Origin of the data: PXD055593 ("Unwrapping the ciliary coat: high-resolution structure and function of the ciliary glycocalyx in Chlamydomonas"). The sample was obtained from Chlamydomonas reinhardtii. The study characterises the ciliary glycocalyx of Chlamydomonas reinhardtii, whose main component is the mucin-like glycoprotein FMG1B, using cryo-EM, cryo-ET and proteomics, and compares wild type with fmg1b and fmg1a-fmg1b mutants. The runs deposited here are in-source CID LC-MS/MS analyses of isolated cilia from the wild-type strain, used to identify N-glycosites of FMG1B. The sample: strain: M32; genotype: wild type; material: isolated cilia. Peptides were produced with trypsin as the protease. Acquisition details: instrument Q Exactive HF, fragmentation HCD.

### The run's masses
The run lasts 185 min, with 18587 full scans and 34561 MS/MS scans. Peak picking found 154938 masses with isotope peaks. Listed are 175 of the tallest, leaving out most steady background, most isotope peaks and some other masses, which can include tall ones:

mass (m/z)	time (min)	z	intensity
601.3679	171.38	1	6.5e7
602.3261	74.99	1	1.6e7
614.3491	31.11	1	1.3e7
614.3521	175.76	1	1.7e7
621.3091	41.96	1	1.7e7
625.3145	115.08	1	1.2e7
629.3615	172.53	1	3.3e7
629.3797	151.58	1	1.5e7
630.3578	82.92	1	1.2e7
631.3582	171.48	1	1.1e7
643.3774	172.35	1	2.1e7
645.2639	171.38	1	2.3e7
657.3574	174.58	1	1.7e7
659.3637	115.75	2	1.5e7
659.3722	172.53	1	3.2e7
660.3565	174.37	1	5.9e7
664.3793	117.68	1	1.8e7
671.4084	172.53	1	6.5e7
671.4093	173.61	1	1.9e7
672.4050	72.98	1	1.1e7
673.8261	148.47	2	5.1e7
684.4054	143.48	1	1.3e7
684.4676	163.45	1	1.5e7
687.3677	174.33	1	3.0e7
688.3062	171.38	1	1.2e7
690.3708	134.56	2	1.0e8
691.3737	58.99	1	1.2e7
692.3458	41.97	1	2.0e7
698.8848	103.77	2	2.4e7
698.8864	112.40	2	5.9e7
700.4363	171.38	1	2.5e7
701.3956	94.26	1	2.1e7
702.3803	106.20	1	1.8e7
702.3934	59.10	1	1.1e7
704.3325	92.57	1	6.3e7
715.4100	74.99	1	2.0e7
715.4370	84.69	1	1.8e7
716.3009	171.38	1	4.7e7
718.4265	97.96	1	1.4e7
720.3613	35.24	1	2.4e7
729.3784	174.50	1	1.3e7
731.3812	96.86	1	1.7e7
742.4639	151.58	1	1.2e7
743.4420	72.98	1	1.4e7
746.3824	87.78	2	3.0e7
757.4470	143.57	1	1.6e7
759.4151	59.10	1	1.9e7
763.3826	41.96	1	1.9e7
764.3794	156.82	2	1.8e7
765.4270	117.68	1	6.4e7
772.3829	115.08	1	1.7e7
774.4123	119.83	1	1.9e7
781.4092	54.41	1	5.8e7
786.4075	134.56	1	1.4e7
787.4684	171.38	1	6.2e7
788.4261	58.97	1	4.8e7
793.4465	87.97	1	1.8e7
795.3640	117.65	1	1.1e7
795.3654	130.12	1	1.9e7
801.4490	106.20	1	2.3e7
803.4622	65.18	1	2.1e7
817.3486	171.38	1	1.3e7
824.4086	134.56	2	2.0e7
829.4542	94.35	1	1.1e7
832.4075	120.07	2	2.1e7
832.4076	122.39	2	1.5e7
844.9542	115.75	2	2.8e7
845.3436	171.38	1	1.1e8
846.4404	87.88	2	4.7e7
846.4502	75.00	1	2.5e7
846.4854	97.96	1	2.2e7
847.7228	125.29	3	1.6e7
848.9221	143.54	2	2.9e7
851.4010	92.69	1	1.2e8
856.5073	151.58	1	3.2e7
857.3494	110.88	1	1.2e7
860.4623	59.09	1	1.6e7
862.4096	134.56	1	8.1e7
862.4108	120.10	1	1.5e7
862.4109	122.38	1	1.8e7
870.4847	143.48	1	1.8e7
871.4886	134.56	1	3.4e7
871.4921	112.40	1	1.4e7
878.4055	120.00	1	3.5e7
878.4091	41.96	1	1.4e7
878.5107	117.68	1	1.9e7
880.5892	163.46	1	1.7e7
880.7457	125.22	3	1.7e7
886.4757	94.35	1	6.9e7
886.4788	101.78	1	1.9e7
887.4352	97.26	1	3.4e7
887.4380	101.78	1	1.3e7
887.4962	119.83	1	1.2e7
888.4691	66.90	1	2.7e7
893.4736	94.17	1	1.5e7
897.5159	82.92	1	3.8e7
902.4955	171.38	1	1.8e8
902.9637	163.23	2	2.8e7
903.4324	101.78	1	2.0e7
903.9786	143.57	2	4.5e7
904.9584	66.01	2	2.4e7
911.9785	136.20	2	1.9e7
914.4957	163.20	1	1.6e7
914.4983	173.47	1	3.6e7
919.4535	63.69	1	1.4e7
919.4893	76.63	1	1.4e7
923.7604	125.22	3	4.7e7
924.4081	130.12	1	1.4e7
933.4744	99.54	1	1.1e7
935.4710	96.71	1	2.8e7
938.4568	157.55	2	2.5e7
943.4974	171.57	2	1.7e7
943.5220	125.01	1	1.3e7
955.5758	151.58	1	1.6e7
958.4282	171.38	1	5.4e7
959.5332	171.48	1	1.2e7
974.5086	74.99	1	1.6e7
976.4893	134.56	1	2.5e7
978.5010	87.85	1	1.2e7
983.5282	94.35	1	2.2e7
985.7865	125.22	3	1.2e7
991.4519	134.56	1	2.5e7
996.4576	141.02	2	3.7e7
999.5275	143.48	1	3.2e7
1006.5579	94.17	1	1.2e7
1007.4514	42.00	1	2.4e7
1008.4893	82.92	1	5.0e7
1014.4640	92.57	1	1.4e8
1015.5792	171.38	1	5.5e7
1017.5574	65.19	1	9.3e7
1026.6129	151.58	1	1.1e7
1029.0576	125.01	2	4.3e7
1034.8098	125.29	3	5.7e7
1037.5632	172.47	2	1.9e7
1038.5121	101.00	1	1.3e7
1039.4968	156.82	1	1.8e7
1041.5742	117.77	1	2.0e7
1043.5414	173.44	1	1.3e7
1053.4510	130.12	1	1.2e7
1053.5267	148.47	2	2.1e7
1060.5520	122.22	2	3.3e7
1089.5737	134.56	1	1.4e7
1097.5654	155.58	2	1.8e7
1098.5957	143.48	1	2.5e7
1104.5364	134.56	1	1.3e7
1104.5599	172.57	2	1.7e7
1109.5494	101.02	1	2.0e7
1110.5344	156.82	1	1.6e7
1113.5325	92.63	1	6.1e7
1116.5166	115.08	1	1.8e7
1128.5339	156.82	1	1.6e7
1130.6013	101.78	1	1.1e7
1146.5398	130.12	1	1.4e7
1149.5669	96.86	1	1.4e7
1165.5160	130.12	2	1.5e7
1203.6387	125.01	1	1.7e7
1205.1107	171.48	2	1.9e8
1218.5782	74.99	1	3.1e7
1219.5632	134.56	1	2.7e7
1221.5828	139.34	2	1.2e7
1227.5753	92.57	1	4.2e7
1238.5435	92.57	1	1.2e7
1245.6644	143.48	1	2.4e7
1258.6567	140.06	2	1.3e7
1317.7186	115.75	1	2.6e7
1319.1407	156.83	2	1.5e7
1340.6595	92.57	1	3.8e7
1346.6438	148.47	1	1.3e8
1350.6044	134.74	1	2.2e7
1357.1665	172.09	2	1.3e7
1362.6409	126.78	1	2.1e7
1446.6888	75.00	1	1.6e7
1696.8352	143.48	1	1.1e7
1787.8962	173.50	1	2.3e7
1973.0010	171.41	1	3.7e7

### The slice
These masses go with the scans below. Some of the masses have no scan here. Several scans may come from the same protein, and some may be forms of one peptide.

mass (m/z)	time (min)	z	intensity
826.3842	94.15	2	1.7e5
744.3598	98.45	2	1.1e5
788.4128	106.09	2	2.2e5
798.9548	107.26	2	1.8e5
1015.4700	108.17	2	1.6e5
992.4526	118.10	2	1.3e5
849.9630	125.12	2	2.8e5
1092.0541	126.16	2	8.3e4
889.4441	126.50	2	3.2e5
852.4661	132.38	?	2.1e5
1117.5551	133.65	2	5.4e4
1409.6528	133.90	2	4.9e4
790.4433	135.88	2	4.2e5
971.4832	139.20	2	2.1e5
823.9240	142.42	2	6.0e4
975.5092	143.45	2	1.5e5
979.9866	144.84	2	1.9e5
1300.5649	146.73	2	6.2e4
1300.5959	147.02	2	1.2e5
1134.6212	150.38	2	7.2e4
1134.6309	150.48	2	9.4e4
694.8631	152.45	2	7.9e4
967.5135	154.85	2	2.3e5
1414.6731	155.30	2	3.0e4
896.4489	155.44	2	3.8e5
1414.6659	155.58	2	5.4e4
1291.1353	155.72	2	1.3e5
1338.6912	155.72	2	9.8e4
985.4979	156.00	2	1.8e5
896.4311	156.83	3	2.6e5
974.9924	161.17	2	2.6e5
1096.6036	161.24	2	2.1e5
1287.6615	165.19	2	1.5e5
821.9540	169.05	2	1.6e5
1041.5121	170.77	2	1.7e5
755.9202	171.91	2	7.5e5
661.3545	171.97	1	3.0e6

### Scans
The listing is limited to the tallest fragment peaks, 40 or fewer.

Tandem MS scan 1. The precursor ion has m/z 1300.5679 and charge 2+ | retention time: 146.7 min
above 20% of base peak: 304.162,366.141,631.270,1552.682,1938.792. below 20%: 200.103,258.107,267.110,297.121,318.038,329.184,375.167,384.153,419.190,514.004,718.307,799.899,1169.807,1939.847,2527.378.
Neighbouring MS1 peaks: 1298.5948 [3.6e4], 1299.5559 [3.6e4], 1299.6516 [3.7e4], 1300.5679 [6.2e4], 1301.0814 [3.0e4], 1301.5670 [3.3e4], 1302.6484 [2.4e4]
Possible identities:
  QANSFLGAEEPMMTVQFSPDDER isolated at M+1 (prob. 50%)
  QAN[+0.9840]SFLGAEEPMMTVQFSPDDER (prob. 30%)
  Q[+0.9840]ANSFLGAEEPMMTVQFSPDDER (prob. 10%)
The 1 Da shift has two readings: isotope or deamidation.
Protein: Ion transport domain-containing protein (CHLRE_10g434600v5, A0A2K3DA34)
Fragment ions (best match): b2 200.103, internal-GAE 258.107, b3-NH3 297.121, y2 304.162, internal-TVQ 329.184, b4-NH3 384.153, y3 419.190, y5 631.270, y6 718.307, y13 1552.682

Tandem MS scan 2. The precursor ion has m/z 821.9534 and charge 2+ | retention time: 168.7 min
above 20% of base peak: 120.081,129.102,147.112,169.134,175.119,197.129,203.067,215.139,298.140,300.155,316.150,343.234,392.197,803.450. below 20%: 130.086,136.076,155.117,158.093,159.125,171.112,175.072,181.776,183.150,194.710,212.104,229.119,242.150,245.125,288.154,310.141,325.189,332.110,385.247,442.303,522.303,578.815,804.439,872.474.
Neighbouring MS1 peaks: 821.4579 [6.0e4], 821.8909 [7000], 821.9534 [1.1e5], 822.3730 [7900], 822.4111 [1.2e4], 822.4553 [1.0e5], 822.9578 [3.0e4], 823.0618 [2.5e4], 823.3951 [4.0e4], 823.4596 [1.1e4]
Possible identities:
  DSLLQTLVESDVPVK (prob. 90%)
Protein: Ion transport domain-containing protein (CHLRE_10g434600v5, A0A2K3DA34)
Fragment ions: y1-H2O 129.102, y1-NH3 130.086, y1 147.112, internal-VP-CO 169.134, a2 175.072, internal-VP 197.129, b2 203.067, internal-TL 215.139, internal-VE 229.119, internal-LQ 242.150, a3 288.154, b3-H2O 298.140, b3 316.150, internal-ESD 332.110, y3 343.234, y4 442.303, y8 872.474

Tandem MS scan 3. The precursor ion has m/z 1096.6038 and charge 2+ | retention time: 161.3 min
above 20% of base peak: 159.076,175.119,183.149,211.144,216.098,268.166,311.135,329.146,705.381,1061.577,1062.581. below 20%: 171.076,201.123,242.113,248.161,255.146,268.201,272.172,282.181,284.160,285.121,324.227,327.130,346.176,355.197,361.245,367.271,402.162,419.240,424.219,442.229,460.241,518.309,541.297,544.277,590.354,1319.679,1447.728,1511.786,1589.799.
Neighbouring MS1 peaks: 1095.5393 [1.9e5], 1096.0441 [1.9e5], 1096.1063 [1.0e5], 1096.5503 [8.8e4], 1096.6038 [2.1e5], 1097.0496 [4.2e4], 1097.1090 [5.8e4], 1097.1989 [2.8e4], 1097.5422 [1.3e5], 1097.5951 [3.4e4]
Possible identities:
  GLPILADPEVFGLHANADITK isolated at M+1 (prob. 40%)
  EAGLAPAVGGRLVPC[+57.0215]APRPFR isolated at M+1 (prob. 20%)
Another sequence also explains some of the peaks.
Protein: Dynein axonemal heavy chain 7 (CHLRE_05g244250v5, A0A2K3DSC5), if the peptide is right
Fragment ions (best match): y2 248.161, b3 268.166, y3 361.245, y14 1511.786

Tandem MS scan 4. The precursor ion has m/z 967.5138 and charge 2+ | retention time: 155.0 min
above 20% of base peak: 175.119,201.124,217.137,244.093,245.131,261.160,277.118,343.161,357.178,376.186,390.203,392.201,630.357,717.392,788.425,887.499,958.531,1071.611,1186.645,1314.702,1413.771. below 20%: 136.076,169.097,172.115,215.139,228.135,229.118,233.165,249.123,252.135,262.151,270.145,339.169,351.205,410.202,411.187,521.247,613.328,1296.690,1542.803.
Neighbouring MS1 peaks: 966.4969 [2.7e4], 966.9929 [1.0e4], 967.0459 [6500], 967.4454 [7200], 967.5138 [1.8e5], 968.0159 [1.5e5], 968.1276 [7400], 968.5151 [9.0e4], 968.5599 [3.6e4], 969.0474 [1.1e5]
Possible identities:
  MLFEVQDLAVASPATVSR (prob. 50%)
  MIFEVQDLAVASPATVSR (prob. 50%)
These differ only by I and L, which have the same mass.
Protein: Dynein axonemal heavy chain 7 (CHLRE_05g244250v5, A0A2K3DSC5)
Fragment ions (best match): internal-PA 169.097, y1 175.119, internal-TV 201.124, a2 217.137, internal-VQ 228.135, internal-EV 229.118, internal-LF-CO 233.165, internal-QD 244.093, b2 245.131, internal-FE-CO 249.123, internal-PAT-H2O 252.135, internal-LF 261.160, y2 262.151, internal-PAT 270.145, internal-FE 277.118, internal-EVQ-H2O 339.169, internal-VQD 343.161, internal-EVQ 357.178, internal-FEV 376.186, internal-LFE 390.203, b3 392.201, b4 521.247, y6-NH3 613.328, y6 630.357, y7 717.392, y8 788.425, y9 887.499, y10 958.531, y11 1071.611, y12 1186.645, y13-H2O 1296.690, y13 1314.702, y14 1413.771, y15 1542.803

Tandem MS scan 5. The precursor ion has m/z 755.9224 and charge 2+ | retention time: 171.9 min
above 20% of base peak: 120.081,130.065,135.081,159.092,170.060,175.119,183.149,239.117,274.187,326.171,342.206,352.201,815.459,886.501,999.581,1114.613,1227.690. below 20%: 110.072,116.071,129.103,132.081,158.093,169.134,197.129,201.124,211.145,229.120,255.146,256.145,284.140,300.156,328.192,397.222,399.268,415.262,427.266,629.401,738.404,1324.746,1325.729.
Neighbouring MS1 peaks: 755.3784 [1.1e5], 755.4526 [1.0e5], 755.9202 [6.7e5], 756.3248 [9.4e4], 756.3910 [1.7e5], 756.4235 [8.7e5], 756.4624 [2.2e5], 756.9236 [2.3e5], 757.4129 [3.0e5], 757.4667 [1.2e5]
Possible identities:
  WPLDLAGELIEVR (prob. 99%)
Protein: Dynein axonemal heavy chain 7 (CHLRE_05g244250v5, A0A2K3DSC5)
Fragment ions: y1-NH3 158.093, immonium W 159.092, y1 175.119, internal-PL-CO 183.149, internal-LD-CO 201.124, internal-PL 211.145, internal-LD 229.120, a2 256.145, y2 274.187, b2 284.140, internal-DLA 300.156, internal-PLD 326.171, b3 397.222, y5 629.401, y7 815.459, y8 886.501, y9 999.581, y10 1114.613, y11 1227.690, y12 1324.746

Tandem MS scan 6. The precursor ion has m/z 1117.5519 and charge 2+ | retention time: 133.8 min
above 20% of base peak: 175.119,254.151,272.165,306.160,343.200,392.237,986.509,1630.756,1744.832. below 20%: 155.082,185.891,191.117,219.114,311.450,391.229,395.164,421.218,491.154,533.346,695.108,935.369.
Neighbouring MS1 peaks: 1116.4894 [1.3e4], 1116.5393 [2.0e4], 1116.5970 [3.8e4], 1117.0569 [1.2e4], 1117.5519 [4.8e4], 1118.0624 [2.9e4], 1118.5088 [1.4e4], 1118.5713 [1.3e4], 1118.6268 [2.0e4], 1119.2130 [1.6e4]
Possible identities:
  ASLAFLGGGKDDDGQLLGPDMR isolated at M+1 (prob. 90%)
Protein: Ion transport domain-containing protein (CHLRE_10g434600v5, A0A2K3DA34)
Fragment ions: internal-GP 155.082, y1 175.119, internal-AF-CO 191.117, internal-AF 219.114, b3-H2O 254.151, b3 272.165, y2 306.160, b4 343.200, y9 986.509, y16 1630.756

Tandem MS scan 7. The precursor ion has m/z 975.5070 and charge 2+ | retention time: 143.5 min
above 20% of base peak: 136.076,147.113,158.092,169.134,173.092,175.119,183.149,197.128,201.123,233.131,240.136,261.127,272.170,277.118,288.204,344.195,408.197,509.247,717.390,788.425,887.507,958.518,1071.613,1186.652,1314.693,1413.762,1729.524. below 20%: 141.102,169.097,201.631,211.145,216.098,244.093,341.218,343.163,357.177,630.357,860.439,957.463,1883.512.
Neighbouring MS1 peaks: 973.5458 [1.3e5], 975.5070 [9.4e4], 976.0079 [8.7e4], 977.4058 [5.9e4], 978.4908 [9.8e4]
Possible identities:
  M[+15.9949]LFEVQDLAVASPATVSR (prob. 50%)
  M[+15.9949]IFEVQDLAVASPATVSR (prob. 50%)
These differ only by I and L, which have the same mass.
Protein: Dynein axonemal heavy chain 7 (CHLRE_05g244250v5, A0A2K3DSC5)
Fragment ions (best match): internal-PA-CO 141.102, y1-NH3 158.092, internal-PA 169.097, internal-AT 173.092, y1 175.119, b2-CH4SO 197.128, internal-TV 201.123, internal-QD-CO 216.098, a2 233.131, internal-QD 244.093, b2 261.127, internal-FE 277.118, internal-VQD 343.163, y3-NH3 344.195, internal-EVQ 357.177, b3 408.197, y6 630.357, y7 717.390, y8 788.425, y9 887.507, y10 958.518, y11 1071.613, y12 1186.652, y13 1314.693, y14 1413.762

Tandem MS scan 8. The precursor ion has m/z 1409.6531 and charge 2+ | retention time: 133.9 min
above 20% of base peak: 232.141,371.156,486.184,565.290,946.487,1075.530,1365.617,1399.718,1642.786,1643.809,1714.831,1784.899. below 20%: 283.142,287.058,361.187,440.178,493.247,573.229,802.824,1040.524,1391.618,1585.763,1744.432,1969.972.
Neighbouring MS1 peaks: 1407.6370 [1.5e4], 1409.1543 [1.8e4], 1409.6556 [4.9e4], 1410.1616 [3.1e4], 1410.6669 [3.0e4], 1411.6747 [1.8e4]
Possible identities:
  AGYPSGEDAGGAAAGGEGPAVEPANVWFGR isolated at M+1 (prob. 90%)
Protein: Dynein axonemal heavy chain 7 (CHLRE_05g244250v5, A0A2K3DSC5)
Fragment ions: y2 232.141, internal-PAN 283.142, internal-PSGE 371.156, internal-PSGED 486.184, y4 565.290, y8 946.487, y9 1075.530, y13 1399.718, y15 1585.763, y16 1642.786, y18 1784.899, y21 1969.972

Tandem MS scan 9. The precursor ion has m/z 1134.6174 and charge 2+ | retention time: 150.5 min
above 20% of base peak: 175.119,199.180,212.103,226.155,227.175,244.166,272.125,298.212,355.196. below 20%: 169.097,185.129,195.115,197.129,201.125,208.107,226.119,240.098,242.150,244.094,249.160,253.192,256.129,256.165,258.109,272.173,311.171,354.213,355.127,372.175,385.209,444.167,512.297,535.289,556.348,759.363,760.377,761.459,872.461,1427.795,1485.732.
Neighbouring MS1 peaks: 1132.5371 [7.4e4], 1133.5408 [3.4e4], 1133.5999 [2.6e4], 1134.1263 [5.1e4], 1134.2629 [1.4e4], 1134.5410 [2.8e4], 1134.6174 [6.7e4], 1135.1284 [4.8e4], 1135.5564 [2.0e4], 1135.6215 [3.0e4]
Possible identities:
  LLAAEQDVGAMKEELIALQPK isolated at M+1 (prob. 85%)
  LLAAEQ[+0.9840]DVGAMKEELIALQPK (prob. 5%)
The 1 Da shift has two readings: isotope or deamidation.
Protein: Dynein axonemal heavy chain 7 (CHLRE_05g244250v5, A0A2K3DSC5)
Fragment ions (best match): internal-LA 185.129, a2 199.180, internal-QP 226.119, y2-H2O 226.155, b2 227.175, internal-EQ-H2O 240.098, internal-LQ 242.150, internal-QD 244.094, y2 244.166, internal-LAA 256.165, internal-EQ 258.109, internal-AAE 272.125, b3 298.212, y3-H2O 354.213, y3-NH3 355.196, internal-EEL 372.175, internal-LAAE 385.209, y5 556.348, y13 1427.795, b14 1485.732

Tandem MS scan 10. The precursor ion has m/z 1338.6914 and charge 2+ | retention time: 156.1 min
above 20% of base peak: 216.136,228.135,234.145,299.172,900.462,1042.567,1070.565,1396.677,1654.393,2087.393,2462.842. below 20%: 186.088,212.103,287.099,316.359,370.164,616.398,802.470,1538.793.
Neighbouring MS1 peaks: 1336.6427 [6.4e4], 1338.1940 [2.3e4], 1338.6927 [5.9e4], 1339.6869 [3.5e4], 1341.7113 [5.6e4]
Possible identities:
  IRDWTIDGLPNDSFSIDN[+0.9840]GIIVSK (prob. 45%)
  IRDWTIDGLPNDSFSIDNGIIVSK isolated at M+1 (prob. 10%)
The 1 Da shift has two readings: isotope or deamidation.
Protein: Dynein axonemal heavy chain 7 (CHLRE_05g244250v5, A0A2K3DSC5), if the peptide is right
Fragment ions (best match): internal-PN 212.103, y2-H2O 216.136, y2 234.145, y6 616.398, b7 900.462, a9 1042.567, b9 1070.565, b12 1396.677

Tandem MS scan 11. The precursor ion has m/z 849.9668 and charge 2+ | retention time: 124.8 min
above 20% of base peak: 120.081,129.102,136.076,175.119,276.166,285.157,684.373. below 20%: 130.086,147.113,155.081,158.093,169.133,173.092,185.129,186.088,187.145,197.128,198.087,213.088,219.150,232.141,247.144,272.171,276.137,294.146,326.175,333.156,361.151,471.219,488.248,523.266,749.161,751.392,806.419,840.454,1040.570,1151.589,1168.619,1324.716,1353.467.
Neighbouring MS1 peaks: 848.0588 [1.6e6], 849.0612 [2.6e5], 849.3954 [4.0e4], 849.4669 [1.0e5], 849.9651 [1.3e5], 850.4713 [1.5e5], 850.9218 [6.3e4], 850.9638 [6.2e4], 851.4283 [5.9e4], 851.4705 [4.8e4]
Possible identities:
  VFQGVQSIGVPVPDTR (prob. 99%)
Protein: Dynein axonemal heavy chain 7 (CHLRE_05g244250v5, A0A2K3DSC5)
Fragment ions: immonium F 120.081, y1-NH3 158.093, internal-VP-CO 169.133, y1 175.119, internal-QG 186.088, internal-VP 197.128, internal-PD 213.088, a2 219.150, b2 247.144, y2 276.166, internal-QGV 285.157, internal-FQG 333.156, y4-NH3 471.219, y4 488.248, y6 684.373, y8 840.454, y10 1040.570, y11-NH3 1151.589, y11 1168.619, y13 1324.716

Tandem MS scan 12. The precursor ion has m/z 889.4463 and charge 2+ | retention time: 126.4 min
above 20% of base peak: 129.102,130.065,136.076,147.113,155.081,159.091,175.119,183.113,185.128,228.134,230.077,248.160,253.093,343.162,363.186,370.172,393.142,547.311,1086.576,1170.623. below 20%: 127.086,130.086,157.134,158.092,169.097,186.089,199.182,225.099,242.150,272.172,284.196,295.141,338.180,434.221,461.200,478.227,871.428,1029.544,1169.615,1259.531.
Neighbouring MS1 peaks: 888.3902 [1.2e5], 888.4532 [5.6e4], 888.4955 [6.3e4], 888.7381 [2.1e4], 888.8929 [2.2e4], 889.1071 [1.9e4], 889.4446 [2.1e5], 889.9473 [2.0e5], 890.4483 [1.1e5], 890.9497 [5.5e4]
Possible identities:
  INDYWGPSQGLLADTK (prob. 99%)
Protein: Dynein axonemal heavy chain 7 (CHLRE_05g244250v5, A0A2K3DSC5)
Fragment ions: internal-GP-CO 127.086, y1-H2O 129.102, y1-NH3 130.086, immonium Y 136.076, y1 147.113, internal-GP 155.081, internal-LA-CO 157.134, internal-QG-CO 158.092, immonium W 159.091, internal-LA 185.128, internal-QG 186.089, b2 228.134, internal-ND 230.077, y2 248.160, internal-GLL 284.196, b3 343.162, y3 363.186, internal-GPSQ 370.172, internal-NDY 393.142, y4 434.221, y5 547.311, y10 1029.544, y11 1086.576

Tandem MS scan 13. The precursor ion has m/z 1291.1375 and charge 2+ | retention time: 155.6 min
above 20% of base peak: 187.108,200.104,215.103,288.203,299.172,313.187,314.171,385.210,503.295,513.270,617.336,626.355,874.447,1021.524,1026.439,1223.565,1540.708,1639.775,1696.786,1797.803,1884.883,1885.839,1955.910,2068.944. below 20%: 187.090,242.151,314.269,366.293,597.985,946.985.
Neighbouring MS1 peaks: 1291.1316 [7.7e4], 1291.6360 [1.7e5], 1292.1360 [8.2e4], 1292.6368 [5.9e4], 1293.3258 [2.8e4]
Possible identities:
  DVVAQLASTGVTSESDFAWNSQLR (prob. 99%)
Protein: Dynein axonemal heavy chain 7 (CHLRE_05g244250v5, A0A2K3DSC5)
Fragment ions: a2 187.108, internal-AQ 200.104, b2 215.103, internal-QL 242.151, y2 288.203, internal-VAQ 299.172, internal-AQL 313.187, b3 314.171, b4 385.210, y4 503.295, b5 513.270, y5 617.336, b6 626.355, y7 874.447, y8 1021.524, y10 1223.565, y13 1540.708, y14 1639.775, y15 1696.786, y17 1884.883, y18 1955.910

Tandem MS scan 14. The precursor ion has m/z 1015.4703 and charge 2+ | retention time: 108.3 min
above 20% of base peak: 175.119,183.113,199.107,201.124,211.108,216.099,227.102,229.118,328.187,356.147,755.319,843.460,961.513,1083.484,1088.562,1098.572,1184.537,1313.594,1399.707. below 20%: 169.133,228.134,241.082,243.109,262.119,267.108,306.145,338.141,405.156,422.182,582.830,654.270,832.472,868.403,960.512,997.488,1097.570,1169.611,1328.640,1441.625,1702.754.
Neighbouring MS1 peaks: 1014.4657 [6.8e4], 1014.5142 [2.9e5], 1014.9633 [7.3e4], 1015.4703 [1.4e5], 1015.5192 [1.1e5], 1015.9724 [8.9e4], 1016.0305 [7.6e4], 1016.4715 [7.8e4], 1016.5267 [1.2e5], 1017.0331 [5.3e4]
Possible identities:
  EVVFNQETSQLTTMC[+57.0215]SR (prob. 99%)
Protein: Ion transport domain-containing protein (CHLRE_10g434600v5, A0A2K3DA34)
Fragment ions: y1 175.119, a2 201.124, b2-H2O 211.108, internal-SQ 216.099, b2 229.118, internal-NQ 243.109, internal-FN 262.119, b3 328.187, y3-NH3 405.156, y3 422.182, y5 654.270, y6 755.319, y7 868.403, y9 1083.484, y10 1184.537, y11 1313.594, y14 1702.754

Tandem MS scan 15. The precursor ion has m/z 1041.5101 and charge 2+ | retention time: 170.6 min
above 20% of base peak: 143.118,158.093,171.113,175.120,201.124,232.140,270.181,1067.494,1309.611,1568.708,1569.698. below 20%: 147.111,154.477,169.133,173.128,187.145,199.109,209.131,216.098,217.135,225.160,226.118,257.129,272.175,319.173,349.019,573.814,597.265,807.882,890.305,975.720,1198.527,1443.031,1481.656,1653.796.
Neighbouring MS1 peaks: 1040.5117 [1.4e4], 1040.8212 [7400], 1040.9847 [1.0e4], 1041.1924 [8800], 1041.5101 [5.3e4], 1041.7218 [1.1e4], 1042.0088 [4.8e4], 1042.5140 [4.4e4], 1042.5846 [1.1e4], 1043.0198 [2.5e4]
Possible identities:
  GLVLMSGDLEALGNAMYDGR (prob. 90%)
Protein: Dynein axonemal heavy chain 7 (CHLRE_05g244250v5, A0A2K3DSC5)
Fragment ions: a2 143.118, y1-NH3 158.093, b2 171.113, y1 175.120, y2 232.140, b3 270.181, y10 1067.494, y12 1309.611, y14 1481.656, y15 1568.708, y15 isotope 1569.698

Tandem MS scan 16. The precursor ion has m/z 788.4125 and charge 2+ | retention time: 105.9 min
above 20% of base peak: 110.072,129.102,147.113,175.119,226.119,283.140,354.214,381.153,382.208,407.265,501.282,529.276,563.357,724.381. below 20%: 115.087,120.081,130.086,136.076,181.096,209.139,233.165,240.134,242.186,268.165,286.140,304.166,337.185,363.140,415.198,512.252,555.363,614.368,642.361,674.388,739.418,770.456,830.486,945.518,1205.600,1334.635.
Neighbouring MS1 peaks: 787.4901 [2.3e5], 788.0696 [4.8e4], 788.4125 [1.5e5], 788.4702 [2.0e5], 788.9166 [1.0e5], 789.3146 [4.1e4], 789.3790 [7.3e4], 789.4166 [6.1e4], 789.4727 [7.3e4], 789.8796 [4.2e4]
Possible identities:
  LKEMEDQFPAVIR (prob. 98%)
Protein: Ion transport domain-containing protein (CHLRE_10g434600v5, A0A2K3DA34)
Fragment ions: immonium F 120.081, y1 175.119, b2 242.186, y9-NH3++ 529.276, y5 555.363, y7 830.486, y8 945.518, y10 1205.600, y11 1334.635

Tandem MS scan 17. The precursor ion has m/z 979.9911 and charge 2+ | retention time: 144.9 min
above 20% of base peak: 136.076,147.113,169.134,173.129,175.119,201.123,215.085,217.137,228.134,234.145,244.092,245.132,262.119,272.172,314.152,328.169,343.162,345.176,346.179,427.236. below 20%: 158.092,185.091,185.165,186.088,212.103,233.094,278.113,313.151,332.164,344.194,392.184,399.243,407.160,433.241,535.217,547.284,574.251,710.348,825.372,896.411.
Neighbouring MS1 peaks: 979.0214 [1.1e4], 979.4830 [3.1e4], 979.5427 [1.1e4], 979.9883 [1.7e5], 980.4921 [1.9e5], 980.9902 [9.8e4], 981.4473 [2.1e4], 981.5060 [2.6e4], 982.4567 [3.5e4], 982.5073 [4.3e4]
Possible identities:
  LMTVVQDYLADYNAQSK (prob. 99%)
Protein: Dynein axonemal heavy chain 7 (CHLRE_05g244250v5, A0A2K3DSC5)
Fragment ions: immonium Y 136.076, y1 147.113, internal-NA-CO 158.092, internal-TV-CO 173.129, internal-NA 186.088, internal-TV 201.123, internal-MT-H2O 215.085, a2 217.137, internal-VQ 228.134, internal-MT 233.094, y2 234.145, internal-QD 244.092, b2 245.132, internal-YN 278.113, internal-MTV-H2O 314.152, b3-H2O 328.169, internal-MTV 332.164, internal-VQD 343.162, y3-H2O 344.194, y3-NH3 345.176, b3 346.179, internal-DYL 392.184, internal-QDY 407.160, b4-H2O 427.236, y4 433.241, y5 547.284, y6 710.348, y7 825.372, y8 896.411

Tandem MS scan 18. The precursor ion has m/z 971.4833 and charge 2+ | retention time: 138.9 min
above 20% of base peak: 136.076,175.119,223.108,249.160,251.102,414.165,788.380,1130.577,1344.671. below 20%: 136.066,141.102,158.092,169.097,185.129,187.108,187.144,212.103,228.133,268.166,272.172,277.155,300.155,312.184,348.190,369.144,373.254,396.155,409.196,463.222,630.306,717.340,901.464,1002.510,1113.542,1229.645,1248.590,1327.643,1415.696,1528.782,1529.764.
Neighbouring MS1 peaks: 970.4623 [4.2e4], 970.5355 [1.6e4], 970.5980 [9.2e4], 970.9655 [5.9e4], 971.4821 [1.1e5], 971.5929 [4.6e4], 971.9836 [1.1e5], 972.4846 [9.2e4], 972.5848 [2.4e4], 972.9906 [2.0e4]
Possible identities:
  SYYLADVQTIASGFNHR (prob. 99%)
Protein: Ion transport domain-containing protein (CHLRE_10g434600v5, A0A2K3DA34)
Fragment ions: immonium Y 136.076, y1-NH3 158.092, y1 175.119, internal-LA 185.129, a2 223.108, internal-VQ 228.133, internal-YL-CO 249.160, b2 251.102, internal-YL 277.155, internal-LAD 300.155, internal-YLA 348.190, b3-H2O 396.155, y3-NH3 409.196, b3 414.165, internal-YLAD 463.222, y5 630.306, y6 717.340, y7 788.380, y8 901.464, y9 1002.510, y10-NH3 1113.542, y10 1130.577, y11 1229.645, y12-NH3 1327.643, y12 1344.671, y13 1415.696, y14 1528.782

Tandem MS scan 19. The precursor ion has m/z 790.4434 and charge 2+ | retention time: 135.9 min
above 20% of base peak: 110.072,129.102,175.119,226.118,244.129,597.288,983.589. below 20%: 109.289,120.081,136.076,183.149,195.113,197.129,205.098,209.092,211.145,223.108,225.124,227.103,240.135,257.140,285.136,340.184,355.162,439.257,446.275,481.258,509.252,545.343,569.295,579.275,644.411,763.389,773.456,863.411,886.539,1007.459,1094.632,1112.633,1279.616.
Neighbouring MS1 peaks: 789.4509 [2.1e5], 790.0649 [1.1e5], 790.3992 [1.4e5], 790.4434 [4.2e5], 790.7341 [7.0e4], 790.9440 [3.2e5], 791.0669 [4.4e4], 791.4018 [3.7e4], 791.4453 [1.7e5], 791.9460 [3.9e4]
Possible identities:
  [-17.0265]-QLDKEPLEVVTAVR (prob. 99%)
Protein: Dynein axonemal heavy chain 7 (CHLRE_05g244250v5, A0A2K3DSC5)
Fragment ions: y1 175.119, a2 197.129, b2 225.124, internal-PLEV 439.257, y4 446.275, y5 545.343, a5 569.295, b5-H2O 579.275, b5 597.288, y6 644.411, y7 773.456, y8 886.539, y9 983.589, y10-H2O 1094.632, y10 1112.633

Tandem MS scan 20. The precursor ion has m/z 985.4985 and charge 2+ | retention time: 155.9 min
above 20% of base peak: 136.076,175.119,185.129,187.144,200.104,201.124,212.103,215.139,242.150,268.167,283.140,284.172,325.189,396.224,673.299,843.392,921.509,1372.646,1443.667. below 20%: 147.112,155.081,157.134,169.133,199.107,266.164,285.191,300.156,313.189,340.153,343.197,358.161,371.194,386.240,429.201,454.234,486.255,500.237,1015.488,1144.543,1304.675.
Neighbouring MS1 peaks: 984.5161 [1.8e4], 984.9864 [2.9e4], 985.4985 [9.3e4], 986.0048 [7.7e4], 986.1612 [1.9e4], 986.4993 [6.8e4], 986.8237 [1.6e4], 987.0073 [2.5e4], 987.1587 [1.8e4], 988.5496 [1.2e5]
Possible identities:
  TLAGALADLETAGLMEEHK (prob. 99%)
Protein: Dynein axonemal heavy chain 7 (CHLRE_05g244250v5, A0A2K3DSC5)
Fragment ions: y1 147.112, internal-LA-CO 157.134, internal-LA 185.129, a2 187.144, internal-AGA 200.104, b2 215.139, internal-LAG 242.150, b3-H2O 268.167, y2 284.172, internal-LAD 300.156, internal-LAGA 313.189, b4-H2O 325.189, b4 343.197, internal-DLE 358.161, internal-ALAD 371.194, b5-H2O 396.224, internal-ADLE 429.201, y5 673.299, y7 843.392, y9 1015.488, y10 1144.543, y12 1372.646, y13 1443.667

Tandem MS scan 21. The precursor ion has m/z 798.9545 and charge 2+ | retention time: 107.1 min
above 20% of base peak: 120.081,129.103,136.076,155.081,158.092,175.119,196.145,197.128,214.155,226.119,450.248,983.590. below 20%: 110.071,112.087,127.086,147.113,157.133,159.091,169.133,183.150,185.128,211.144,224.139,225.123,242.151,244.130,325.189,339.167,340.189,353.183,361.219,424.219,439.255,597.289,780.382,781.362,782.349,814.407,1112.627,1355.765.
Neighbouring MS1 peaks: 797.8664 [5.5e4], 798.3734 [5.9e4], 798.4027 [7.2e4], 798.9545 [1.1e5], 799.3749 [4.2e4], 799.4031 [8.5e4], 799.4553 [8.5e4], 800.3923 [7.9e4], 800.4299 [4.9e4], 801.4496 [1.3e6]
Compared with scan 19, this peptide measures about 17.02 Da heavier. The peaks in common include scan 19's y1, y9 and y10. Shifted by that mass: scan 19's b2 to 242.151.
Possible identities:
  QLDKEPLEVVTAVR (prob. 90%)
Protein: Dynein axonemal heavy chain 7 (CHLRE_05g244250v5, A0A2K3DSC5)
Fragment ions: immonium R-NH3 112.087, y1-NH3 158.092, y1 175.119, a2 214.155, b2-H2O 224.139, b2-NH3 225.123, b2 242.151, b3-H2O 339.167, internal-EPL 340.189, internal-PLEV 439.255, b5-NH3 597.289, y9 983.590, y10 1112.627, y12 1355.765

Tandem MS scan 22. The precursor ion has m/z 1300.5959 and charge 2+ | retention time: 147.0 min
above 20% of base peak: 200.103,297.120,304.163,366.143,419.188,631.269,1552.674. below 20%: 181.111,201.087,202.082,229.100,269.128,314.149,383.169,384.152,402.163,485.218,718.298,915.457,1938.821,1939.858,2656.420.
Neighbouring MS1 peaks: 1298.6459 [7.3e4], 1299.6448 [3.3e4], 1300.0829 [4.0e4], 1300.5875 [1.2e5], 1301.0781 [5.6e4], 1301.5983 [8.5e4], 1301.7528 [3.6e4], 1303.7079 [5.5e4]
Possible identities:
  QANSFLGAEEPMMTVQFSPDDER isolated at M+1 (prob. 85%)
Protein: Ion transport domain-containing protein (CHLRE_10g434600v5, A0A2K3DA34)
Fragment ions: b2 200.103, internal-AE 201.087, internal-NS 202.082, internal-PM 229.100, b3-NH3 297.120, y2 304.163, b3 314.149, b4-H2O 383.169, b4-NH3 384.152, y3-NH3 402.163, y3 419.188, y5 631.269, y6 718.298, y13 1552.674, y17 1938.821

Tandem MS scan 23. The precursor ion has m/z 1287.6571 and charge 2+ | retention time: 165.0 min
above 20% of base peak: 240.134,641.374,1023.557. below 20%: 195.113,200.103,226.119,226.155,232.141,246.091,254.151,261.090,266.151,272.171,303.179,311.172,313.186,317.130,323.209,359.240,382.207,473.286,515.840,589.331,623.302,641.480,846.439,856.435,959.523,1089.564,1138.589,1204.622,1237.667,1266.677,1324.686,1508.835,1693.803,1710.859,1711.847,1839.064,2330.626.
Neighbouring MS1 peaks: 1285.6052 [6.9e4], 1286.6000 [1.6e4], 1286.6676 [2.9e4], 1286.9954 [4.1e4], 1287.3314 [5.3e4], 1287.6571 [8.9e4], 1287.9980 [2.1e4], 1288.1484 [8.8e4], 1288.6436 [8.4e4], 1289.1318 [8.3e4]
Possible identities:
  VVNMAMEQYLASVDPVADPAAVAGR (prob. 90%)
Protein: Dynein axonemal heavy chain 7 (CHLRE_05g244250v5, A0A2K3DSC5)
Fragment ions: y2 232.141, internal-PAA 240.134, internal-NM 246.091, internal-ME 261.090, y3 303.179, b3 313.186, internal-NMA 317.130, y5 473.286, y7 641.374, y11 1023.557, y12 1138.589, y13 1237.667, y14 1324.686, y16 1508.835

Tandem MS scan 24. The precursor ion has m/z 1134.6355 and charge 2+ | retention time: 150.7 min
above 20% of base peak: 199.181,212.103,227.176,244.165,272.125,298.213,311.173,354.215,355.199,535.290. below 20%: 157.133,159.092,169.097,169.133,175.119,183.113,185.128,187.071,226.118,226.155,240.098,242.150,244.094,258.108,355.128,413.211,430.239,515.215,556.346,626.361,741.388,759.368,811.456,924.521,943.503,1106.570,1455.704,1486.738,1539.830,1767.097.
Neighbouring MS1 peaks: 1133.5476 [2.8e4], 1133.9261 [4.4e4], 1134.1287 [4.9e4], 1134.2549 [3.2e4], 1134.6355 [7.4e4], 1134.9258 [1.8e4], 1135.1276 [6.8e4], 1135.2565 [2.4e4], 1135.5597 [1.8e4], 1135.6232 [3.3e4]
Possible identities:
  LLAAEQDVGAMKEELIALQPK isolated at M+1 (prob. 90%)
Protein: Dynein axonemal heavy chain 7 (CHLRE_05g244250v5, A0A2K3DSC5)
Fragment ions: a2 199.181, y2-H2O 226.155, b2 227.176, y2 244.165, internal-AAE 272.125, b3 298.213, y3-H2O 354.215, y3-NH3 355.199, y5 556.346, b6 626.361, b7 741.388

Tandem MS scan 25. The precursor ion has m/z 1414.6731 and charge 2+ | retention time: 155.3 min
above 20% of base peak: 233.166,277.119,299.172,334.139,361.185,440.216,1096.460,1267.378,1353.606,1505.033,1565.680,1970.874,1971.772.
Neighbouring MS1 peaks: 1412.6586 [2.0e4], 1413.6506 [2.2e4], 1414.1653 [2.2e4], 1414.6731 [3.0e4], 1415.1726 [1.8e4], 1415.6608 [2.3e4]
Possible identities:
  IFEGINALEFQPDGTVTAMSSEEGER isolated at M+1 (prob. 55%)
Protein: Dynein axonemal heavy chain 7 (CHLRE_05g244250v5, A0A2K3DSC5), if the peptide is right
Fragment ions: a2 233.166, internal-FE 277.119, internal-INA 299.172, internal-FEG 334.139, y3 361.185, y10 1096.460, y13 1353.606, y15 1565.680

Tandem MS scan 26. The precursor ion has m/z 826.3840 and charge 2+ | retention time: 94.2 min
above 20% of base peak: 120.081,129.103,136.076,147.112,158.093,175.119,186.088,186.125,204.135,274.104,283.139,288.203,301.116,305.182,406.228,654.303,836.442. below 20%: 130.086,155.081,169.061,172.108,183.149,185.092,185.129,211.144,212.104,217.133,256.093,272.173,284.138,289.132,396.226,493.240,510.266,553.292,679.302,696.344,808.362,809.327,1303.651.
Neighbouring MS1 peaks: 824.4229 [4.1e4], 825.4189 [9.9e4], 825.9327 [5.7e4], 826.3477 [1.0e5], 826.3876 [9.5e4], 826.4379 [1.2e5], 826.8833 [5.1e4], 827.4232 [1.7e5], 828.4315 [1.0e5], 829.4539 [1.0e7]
Possible identities:
  GQDMYHITWNTTGK (prob. 90%)
Protein: Dynein axonemal heavy chain 7 (CHLRE_05g244250v5, A0A2K3DSC5)
Fragment ions: y1-H2O 129.103, y1-NH3 130.086, immonium Y 136.076, y1 147.112, a2 158.093, b2-NH3 169.061, b2 186.088, y2-H2O 186.125, y2 204.135, b3 301.116, y3 305.182, y4 406.228

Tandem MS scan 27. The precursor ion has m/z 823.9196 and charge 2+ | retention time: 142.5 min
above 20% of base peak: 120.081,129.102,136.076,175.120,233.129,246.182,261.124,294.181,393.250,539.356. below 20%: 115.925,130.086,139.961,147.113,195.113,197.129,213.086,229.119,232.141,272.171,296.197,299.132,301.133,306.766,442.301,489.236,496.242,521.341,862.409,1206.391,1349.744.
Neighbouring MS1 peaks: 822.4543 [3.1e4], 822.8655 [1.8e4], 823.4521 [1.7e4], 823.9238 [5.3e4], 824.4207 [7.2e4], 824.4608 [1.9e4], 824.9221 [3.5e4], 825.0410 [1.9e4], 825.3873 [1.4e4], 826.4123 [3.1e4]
Possible identities:
  PYLDVEEFDPPVVK (prob. 90%)
Protein: Dynein axonemal heavy chain 7 (CHLRE_05g244250v5, A0A2K3DSC5)
Fragment ions: immonium F 120.081, y1-H2O 129.102, y1-NH3 130.086, immonium Y 136.076, y1 147.113, internal-PP 195.113, internal-PV 197.129, internal-DP 213.086, internal-LD 229.119, a2 233.129, y2 246.182, b2 261.124, internal-PPV 294.181, internal-PVV 296.197, internal-PPVV 393.250, y4 442.301, b4 489.236, y5 539.356

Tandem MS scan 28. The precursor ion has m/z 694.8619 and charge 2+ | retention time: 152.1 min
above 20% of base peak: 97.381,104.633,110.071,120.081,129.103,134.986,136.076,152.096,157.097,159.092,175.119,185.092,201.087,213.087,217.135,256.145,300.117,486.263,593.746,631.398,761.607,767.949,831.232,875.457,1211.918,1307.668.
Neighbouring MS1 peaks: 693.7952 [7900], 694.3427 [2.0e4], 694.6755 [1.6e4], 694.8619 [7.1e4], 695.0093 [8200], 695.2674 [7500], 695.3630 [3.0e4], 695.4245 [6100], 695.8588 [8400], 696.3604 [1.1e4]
Possible identities:
  SPDTLEDVLMLR (prob. 80%)
Protein: Dynein axonemal heavy chain 7 (CHLRE_05g244250v5, A0A2K3DSC5), if the peptide is right
Fragment ions: a2 157.097, y1 175.119, b2 185.092, b3 300.117, y8-NH3++ 486.263, y5 631.398, y7 875.457

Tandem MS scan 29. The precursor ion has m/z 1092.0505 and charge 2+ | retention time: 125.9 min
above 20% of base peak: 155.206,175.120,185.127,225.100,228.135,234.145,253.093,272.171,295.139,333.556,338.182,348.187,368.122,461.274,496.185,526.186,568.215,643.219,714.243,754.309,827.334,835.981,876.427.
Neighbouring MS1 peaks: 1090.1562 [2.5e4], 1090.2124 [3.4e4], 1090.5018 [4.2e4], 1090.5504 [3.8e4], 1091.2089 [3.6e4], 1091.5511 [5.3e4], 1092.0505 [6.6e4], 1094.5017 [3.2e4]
Possible identities:
  DHDQM[+15.9949]ALIQNNAVALALNSK isolated at M+1 (prob. 40%)
  DHDQM[+15.9949]ALIQN[+0.9840]NAVALALNSK (prob. 25%)
  DHDQM[+15.9949]ALIQNN[+0.9840]AVALALNSK (prob. 20%)
  DHDQM[+15.9949]ALIQ[+0.9840]NNAVALALNSK (prob. 5%)
The 1 Da shift has two readings: isotope or deamidation.
Protein: Ion transport domain-containing protein (CHLRE_10g434600v5, A0A2K3DA34)
Fragment ions (best match): internal-AL 185.127, a2 225.100, internal-LN 228.135, y2 234.145, b2 253.093, y3 348.187, b3 368.122, y4 461.274, b4 496.185, b5 643.219, b6 714.243, b7 827.334

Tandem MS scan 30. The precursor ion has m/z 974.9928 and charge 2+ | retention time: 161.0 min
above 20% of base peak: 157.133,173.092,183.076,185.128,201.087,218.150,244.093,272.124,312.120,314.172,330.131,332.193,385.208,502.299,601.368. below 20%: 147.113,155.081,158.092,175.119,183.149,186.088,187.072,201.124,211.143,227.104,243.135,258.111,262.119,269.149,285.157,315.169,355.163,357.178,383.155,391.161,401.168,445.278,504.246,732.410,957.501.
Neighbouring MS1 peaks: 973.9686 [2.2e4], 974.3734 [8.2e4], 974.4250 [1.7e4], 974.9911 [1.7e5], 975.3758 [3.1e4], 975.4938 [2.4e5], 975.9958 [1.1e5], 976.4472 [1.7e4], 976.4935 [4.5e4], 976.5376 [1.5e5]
Possible identities:
  LAEAEAEFNELMVGLNAK (prob. 99%)
Protein: Dynein axonemal heavy chain 7 (CHLRE_05g244250v5, A0A2K3DSC5)
Fragment ions: y1 147.113, a2 157.133, internal-NA-CO 158.092, internal-AE-CO 173.092, internal-AE-H2O 183.076, b2 185.128, internal-NA 186.088, internal-AE 201.087, y2-NH3 201.124, y2 218.150, internal-EL 243.135, internal-NE 244.093, internal-FN 262.119, internal-AEA 272.124, internal-GLN 285.157, internal-EAE-H2O 312.120, b3 314.172, y3-NH3 315.169, internal-EAE 330.131, y3 332.193, internal-NEL 357.178, b4 385.208, internal-EFN 391.161, internal-AEAE 401.168, y4 445.278, y5 502.299, internal-FNEL 504.246, y6 601.368, y7 732.410, y9-NH3 957.501

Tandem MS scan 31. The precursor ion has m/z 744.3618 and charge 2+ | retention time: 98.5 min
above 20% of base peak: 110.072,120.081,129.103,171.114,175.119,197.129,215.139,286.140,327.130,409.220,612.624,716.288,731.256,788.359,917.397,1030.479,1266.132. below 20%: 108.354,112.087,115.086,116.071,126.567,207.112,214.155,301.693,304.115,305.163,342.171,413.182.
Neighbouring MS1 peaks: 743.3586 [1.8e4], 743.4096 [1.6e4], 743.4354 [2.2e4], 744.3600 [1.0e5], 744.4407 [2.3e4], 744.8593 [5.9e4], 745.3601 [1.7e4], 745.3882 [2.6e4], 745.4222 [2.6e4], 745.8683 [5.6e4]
Possible identities:
  LGDATIEYSESFR (prob. 99%)
Protein: Dynein axonemal heavy chain 7 (CHLRE_05g244250v5, A0A2K3DSC5)
Fragment ions: immonium R-NH3 112.087, immonium F 120.081, b2 171.114, y1 175.119, internal-TI-H2O 197.129, internal-TI 215.139, b3 286.140, internal-SES 304.115, y2-NH3 305.163, y3 409.220, y6 788.359, y7 917.397, y8 1030.479

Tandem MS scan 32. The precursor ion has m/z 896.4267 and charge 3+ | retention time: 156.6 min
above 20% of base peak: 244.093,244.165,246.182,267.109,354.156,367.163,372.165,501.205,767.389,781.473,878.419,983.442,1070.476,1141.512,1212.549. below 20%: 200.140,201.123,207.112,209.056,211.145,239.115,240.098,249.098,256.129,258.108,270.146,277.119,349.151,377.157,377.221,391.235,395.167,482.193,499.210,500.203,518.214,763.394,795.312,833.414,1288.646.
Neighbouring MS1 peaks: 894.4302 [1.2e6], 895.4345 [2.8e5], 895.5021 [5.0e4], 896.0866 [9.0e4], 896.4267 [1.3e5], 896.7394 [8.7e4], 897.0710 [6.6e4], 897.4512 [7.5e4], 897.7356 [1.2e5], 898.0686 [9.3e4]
Possible identities:
  DQQETDLMLSSLLAASSGGGGGGGAGHGR isolated at M+1 (prob. 60%)
Protein: Dynein axonemal heavy chain 7 (CHLRE_05g244250v5, A0A2K3DSC5), if the peptide is right
Fragment ions: b2 244.093, y13 983.442, y14 1070.476, y15 1141.512, y16 1212.549

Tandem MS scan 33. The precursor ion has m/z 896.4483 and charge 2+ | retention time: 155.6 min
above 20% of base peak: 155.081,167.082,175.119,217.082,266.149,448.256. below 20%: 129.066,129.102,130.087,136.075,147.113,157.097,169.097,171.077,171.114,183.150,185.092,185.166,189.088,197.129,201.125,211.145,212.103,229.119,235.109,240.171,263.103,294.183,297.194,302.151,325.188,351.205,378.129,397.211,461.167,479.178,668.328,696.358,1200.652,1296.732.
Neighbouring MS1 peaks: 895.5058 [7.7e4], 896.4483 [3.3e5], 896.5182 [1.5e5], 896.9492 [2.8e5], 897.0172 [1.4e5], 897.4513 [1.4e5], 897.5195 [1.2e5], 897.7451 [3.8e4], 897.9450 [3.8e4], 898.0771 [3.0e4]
Possible identities:
  TDFDLGPGLEIADPGFK (prob. 90%)
Protein: Dynein axonemal heavy chain 7 (CHLRE_05g244250v5, A0A2K3DSC5)
Fragment ions: y1-H2O 129.102, y1-NH3 130.087, y1 147.113, a2 189.088, internal-GPG 212.103, b2 217.082, y2 294.183, internal-PGF 302.151, internal-LGPG 325.188, y3 351.205, internal-DFD 378.129, internal-PGLE 397.211, y4 448.256, b4-H2O 461.167, b4 479.178

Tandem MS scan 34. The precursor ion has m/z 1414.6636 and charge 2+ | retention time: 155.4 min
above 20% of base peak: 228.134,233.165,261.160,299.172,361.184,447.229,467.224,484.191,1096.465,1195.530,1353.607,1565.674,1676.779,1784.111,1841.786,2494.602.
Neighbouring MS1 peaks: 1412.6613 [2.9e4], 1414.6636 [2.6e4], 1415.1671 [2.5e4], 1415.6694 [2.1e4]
Possible identities:
  IFEGINALEFQPDGTVTAMSSEEGER isolated at M+1 (prob. 40%)
  IFEGINALEFQ[+0.9840]PDGTVTAMSSEEGER (prob. 40%)
  IFEGIN[+0.9840]ALEFQPDGTVTAMSSEEGER (prob. 5%)
The 1 Da shift has two readings: isotope or deamidation.
Protein: Dynein axonemal heavy chain 7 (CHLRE_05g244250v5, A0A2K3DSC5)
Fragment ions (best match): internal-IN 228.134, a2 233.165, b2 261.160, internal-INA 299.172, y3 361.184, b4 447.229, y10 1096.465, y11 1195.530, y13 1353.607, y15 1565.674

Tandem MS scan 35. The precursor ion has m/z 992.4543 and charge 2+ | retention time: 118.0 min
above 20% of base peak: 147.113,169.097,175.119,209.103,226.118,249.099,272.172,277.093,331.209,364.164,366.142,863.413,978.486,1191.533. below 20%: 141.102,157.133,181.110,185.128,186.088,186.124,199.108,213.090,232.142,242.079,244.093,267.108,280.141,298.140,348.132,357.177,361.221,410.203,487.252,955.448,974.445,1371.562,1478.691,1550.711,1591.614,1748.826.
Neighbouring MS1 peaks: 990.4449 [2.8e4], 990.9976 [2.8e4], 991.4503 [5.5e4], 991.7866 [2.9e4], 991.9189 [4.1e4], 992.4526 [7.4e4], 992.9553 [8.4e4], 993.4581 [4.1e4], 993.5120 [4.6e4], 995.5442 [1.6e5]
Possible identities:
  PEHAAAEGQDWFAQDVGR (prob. 80%)
Protein: Dynein axonemal heavy chain 7 (CHLRE_05g244250v5, A0A2K3DSC5), if the peptide is right
Fragment ions: y1 175.119, a2 199.108, y2 232.142, internal-HAA 280.141, y3 331.209, b3 364.164, y8 978.486, y13 1478.691

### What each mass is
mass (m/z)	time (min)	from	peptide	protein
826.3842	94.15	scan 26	GQDMYHITWNTTGK	Dynein axonemal heavy chain 7 (A0A2K3DSC5)
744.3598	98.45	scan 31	LGDATIEYSESFR	Dynein axonemal heavy chain 7 (A0A2K3DSC5)
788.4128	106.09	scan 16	LKEMEDQFPAVIR	Ion transport domain-containing protein (A0A2K3DA34)
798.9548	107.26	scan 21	QLDKEPLEVVTAVR	Dynein axonemal heavy chain 7 (A0A2K3DSC5)
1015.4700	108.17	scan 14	EVVFNQETSQLTTMC[+57.0215]SR	Ion transport domain-containing protein (A0A2K3DA34)
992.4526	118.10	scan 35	PEHAAAEGQDWFAQDVGR (uncertain)	Dynein axonemal heavy chain 7 (A0A2K3DSC5), if the peptide is right
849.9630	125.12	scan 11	VFQGVQSIGVPVPDTR	Dynein axonemal heavy chain 7 (A0A2K3DSC5)
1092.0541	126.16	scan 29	DHDQM[+15.9949]ALIQNNAVALALNSK isolated at M+1 (uncertain)	Ion transport domain-containing protein (A0A2K3DA34)
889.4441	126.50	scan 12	INDYWGPSQGLLADTK	Dynein axonemal heavy chain 7 (A0A2K3DSC5)
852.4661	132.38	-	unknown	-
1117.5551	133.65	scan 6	ASLAFLGGGKDDDGQLLGPDMR isolated at M+1	Ion transport domain-containing protein (A0A2K3DA34)
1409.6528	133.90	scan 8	AGYPSGEDAGGAAAGGEGPAVEPANVWFGR isolated at M+1	Dynein axonemal heavy chain 7 (A0A2K3DSC5)
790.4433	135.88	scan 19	[-17.0265]-QLDKEPLEVVTAVR	Dynein axonemal heavy chain 7 (A0A2K3DSC5)
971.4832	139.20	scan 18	SYYLADVQTIASGFNHR	Ion transport domain-containing protein (A0A2K3DA34)
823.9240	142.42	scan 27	PYLDVEEFDPPVVK	Dynein axonemal heavy chain 7 (A0A2K3DSC5)
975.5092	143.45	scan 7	M[+15.9949]LFEVQDLAVASPATVSR (I or L uncertain)	Dynein axonemal heavy chain 7 (A0A2K3DSC5)
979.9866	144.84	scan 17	LMTVVQDYLADYNAQSK	Dynein axonemal heavy chain 7 (A0A2K3DSC5)
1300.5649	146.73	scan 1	QANSFLGAEEPMMTVQFSPDDER isolated at M+1 (uncertain)	Ion transport domain-containing protein (A0A2K3DA34)
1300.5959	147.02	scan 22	QANSFLGAEEPMMTVQFSPDDER isolated at M+1	Ion transport domain-containing protein (A0A2K3DA34)
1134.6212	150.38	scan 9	LLAAEQDVGAMKEELIALQPK isolated at M+1	Dynein axonemal heavy chain 7 (A0A2K3DSC5)
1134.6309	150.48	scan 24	LLAAEQDVGAMKEELIALQPK isolated at M+1	Dynein axonemal heavy chain 7 (A0A2K3DSC5)
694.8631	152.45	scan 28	SPDTLEDVLMLR (uncertain)	Dynein axonemal heavy chain 7 (A0A2K3DSC5), if the peptide is right
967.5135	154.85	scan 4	MLFEVQDLAVASPATVSR (I or L uncertain)	Dynein axonemal heavy chain 7 (A0A2K3DSC5)
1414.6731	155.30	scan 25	IFEGINALEFQPDGTVTAMSSEEGER isolated at M+1 (uncertain)	Dynein axonemal heavy chain 7 (A0A2K3DSC5), if the peptide is right
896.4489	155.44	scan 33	TDFDLGPGLEIADPGFK	Dynein axonemal heavy chain 7 (A0A2K3DSC5)
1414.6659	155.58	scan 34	IFEGINALEFQPDGTVTAMSSEEGER isolated at M+1 (uncertain)	Dynein axonemal heavy chain 7 (A0A2K3DSC5)
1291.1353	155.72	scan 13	DVVAQLASTGVTSESDFAWNSQLR	Dynein axonemal heavy chain 7 (A0A2K3DSC5)
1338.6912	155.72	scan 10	IRDWTIDGLPNDSFSIDN[+0.9840]GIIVSK (only a guess)	Dynein axonemal heavy chain 7 (A0A2K3DSC5), if the peptide is right
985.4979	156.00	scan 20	TLAGALADLETAGLMEEHK	Dynein axonemal heavy chain 7 (A0A2K3DSC5)
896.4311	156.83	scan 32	DQQETDLMLSSLLAASSGGGGGGGAGHGR isolated at M+1 (uncertain)	Dynein axonemal heavy chain 7 (A0A2K3DSC5), if the peptide is right
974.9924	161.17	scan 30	LAEAEAEFNELMVGLNAK	Dynein axonemal heavy chain 7 (A0A2K3DSC5)
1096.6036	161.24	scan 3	GLPILADPEVFGLHANADITK isolated at M+1 (only a guess)	Dynein axonemal heavy chain 7 (A0A2K3DSC5), if the peptide is right
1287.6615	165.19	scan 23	VVNMAMEQYLASVDPVADPAAVAGR	Dynein axonemal heavy chain 7 (A0A2K3DSC5)
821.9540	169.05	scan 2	DSLLQTLVESDVPVK	Ion transport domain-containing protein (A0A2K3DA34)
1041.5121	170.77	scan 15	GLVLMSGDLEALGNAMYDGR	Dynein axonemal heavy chain 7 (A0A2K3DSC5)
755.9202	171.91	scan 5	WPLDLAGELIEVR	Dynein axonemal heavy chain 7 (A0A2K3DSC5)
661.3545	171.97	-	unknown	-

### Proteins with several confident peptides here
- Scans 1, 2, 6, 14, 16, 18, 22 and 29: 7 peptides of Ion transport domain-containing protein (CHLRE_10g434600v5, A0A2K3DA34). These scans cover residues 475-497, 616-632, 698-714, 1167-1188, 1222-1241, 1359-1373 and 1773-1785 of its 1857 residues.
- Scans 4, 5, 7, 8, 9, 11, 12, 13, 15, 17, 19, 20, 21, 23, 24, 26, 27, 30, 31, 33 and 34: 18 peptides of Dynein axonemal heavy chain 7 (CHLRE_05g244250v5, A0A2K3DSC5). These scans cover residues 282-295, 638-667, 733-757, 943-955, 1097-1110, 1381-1406, 1528-1551, 1901-1919, 2009-2026, 2168-2184, 2468-2483, 2573-2589, 2873-2893, 3010-3025, 3048-3061, 3094-3111, 3343-3355 and 4095-4114 of its 4309 residues. Scans 3, 10, 25, 28, 32 and 35 may belong here too.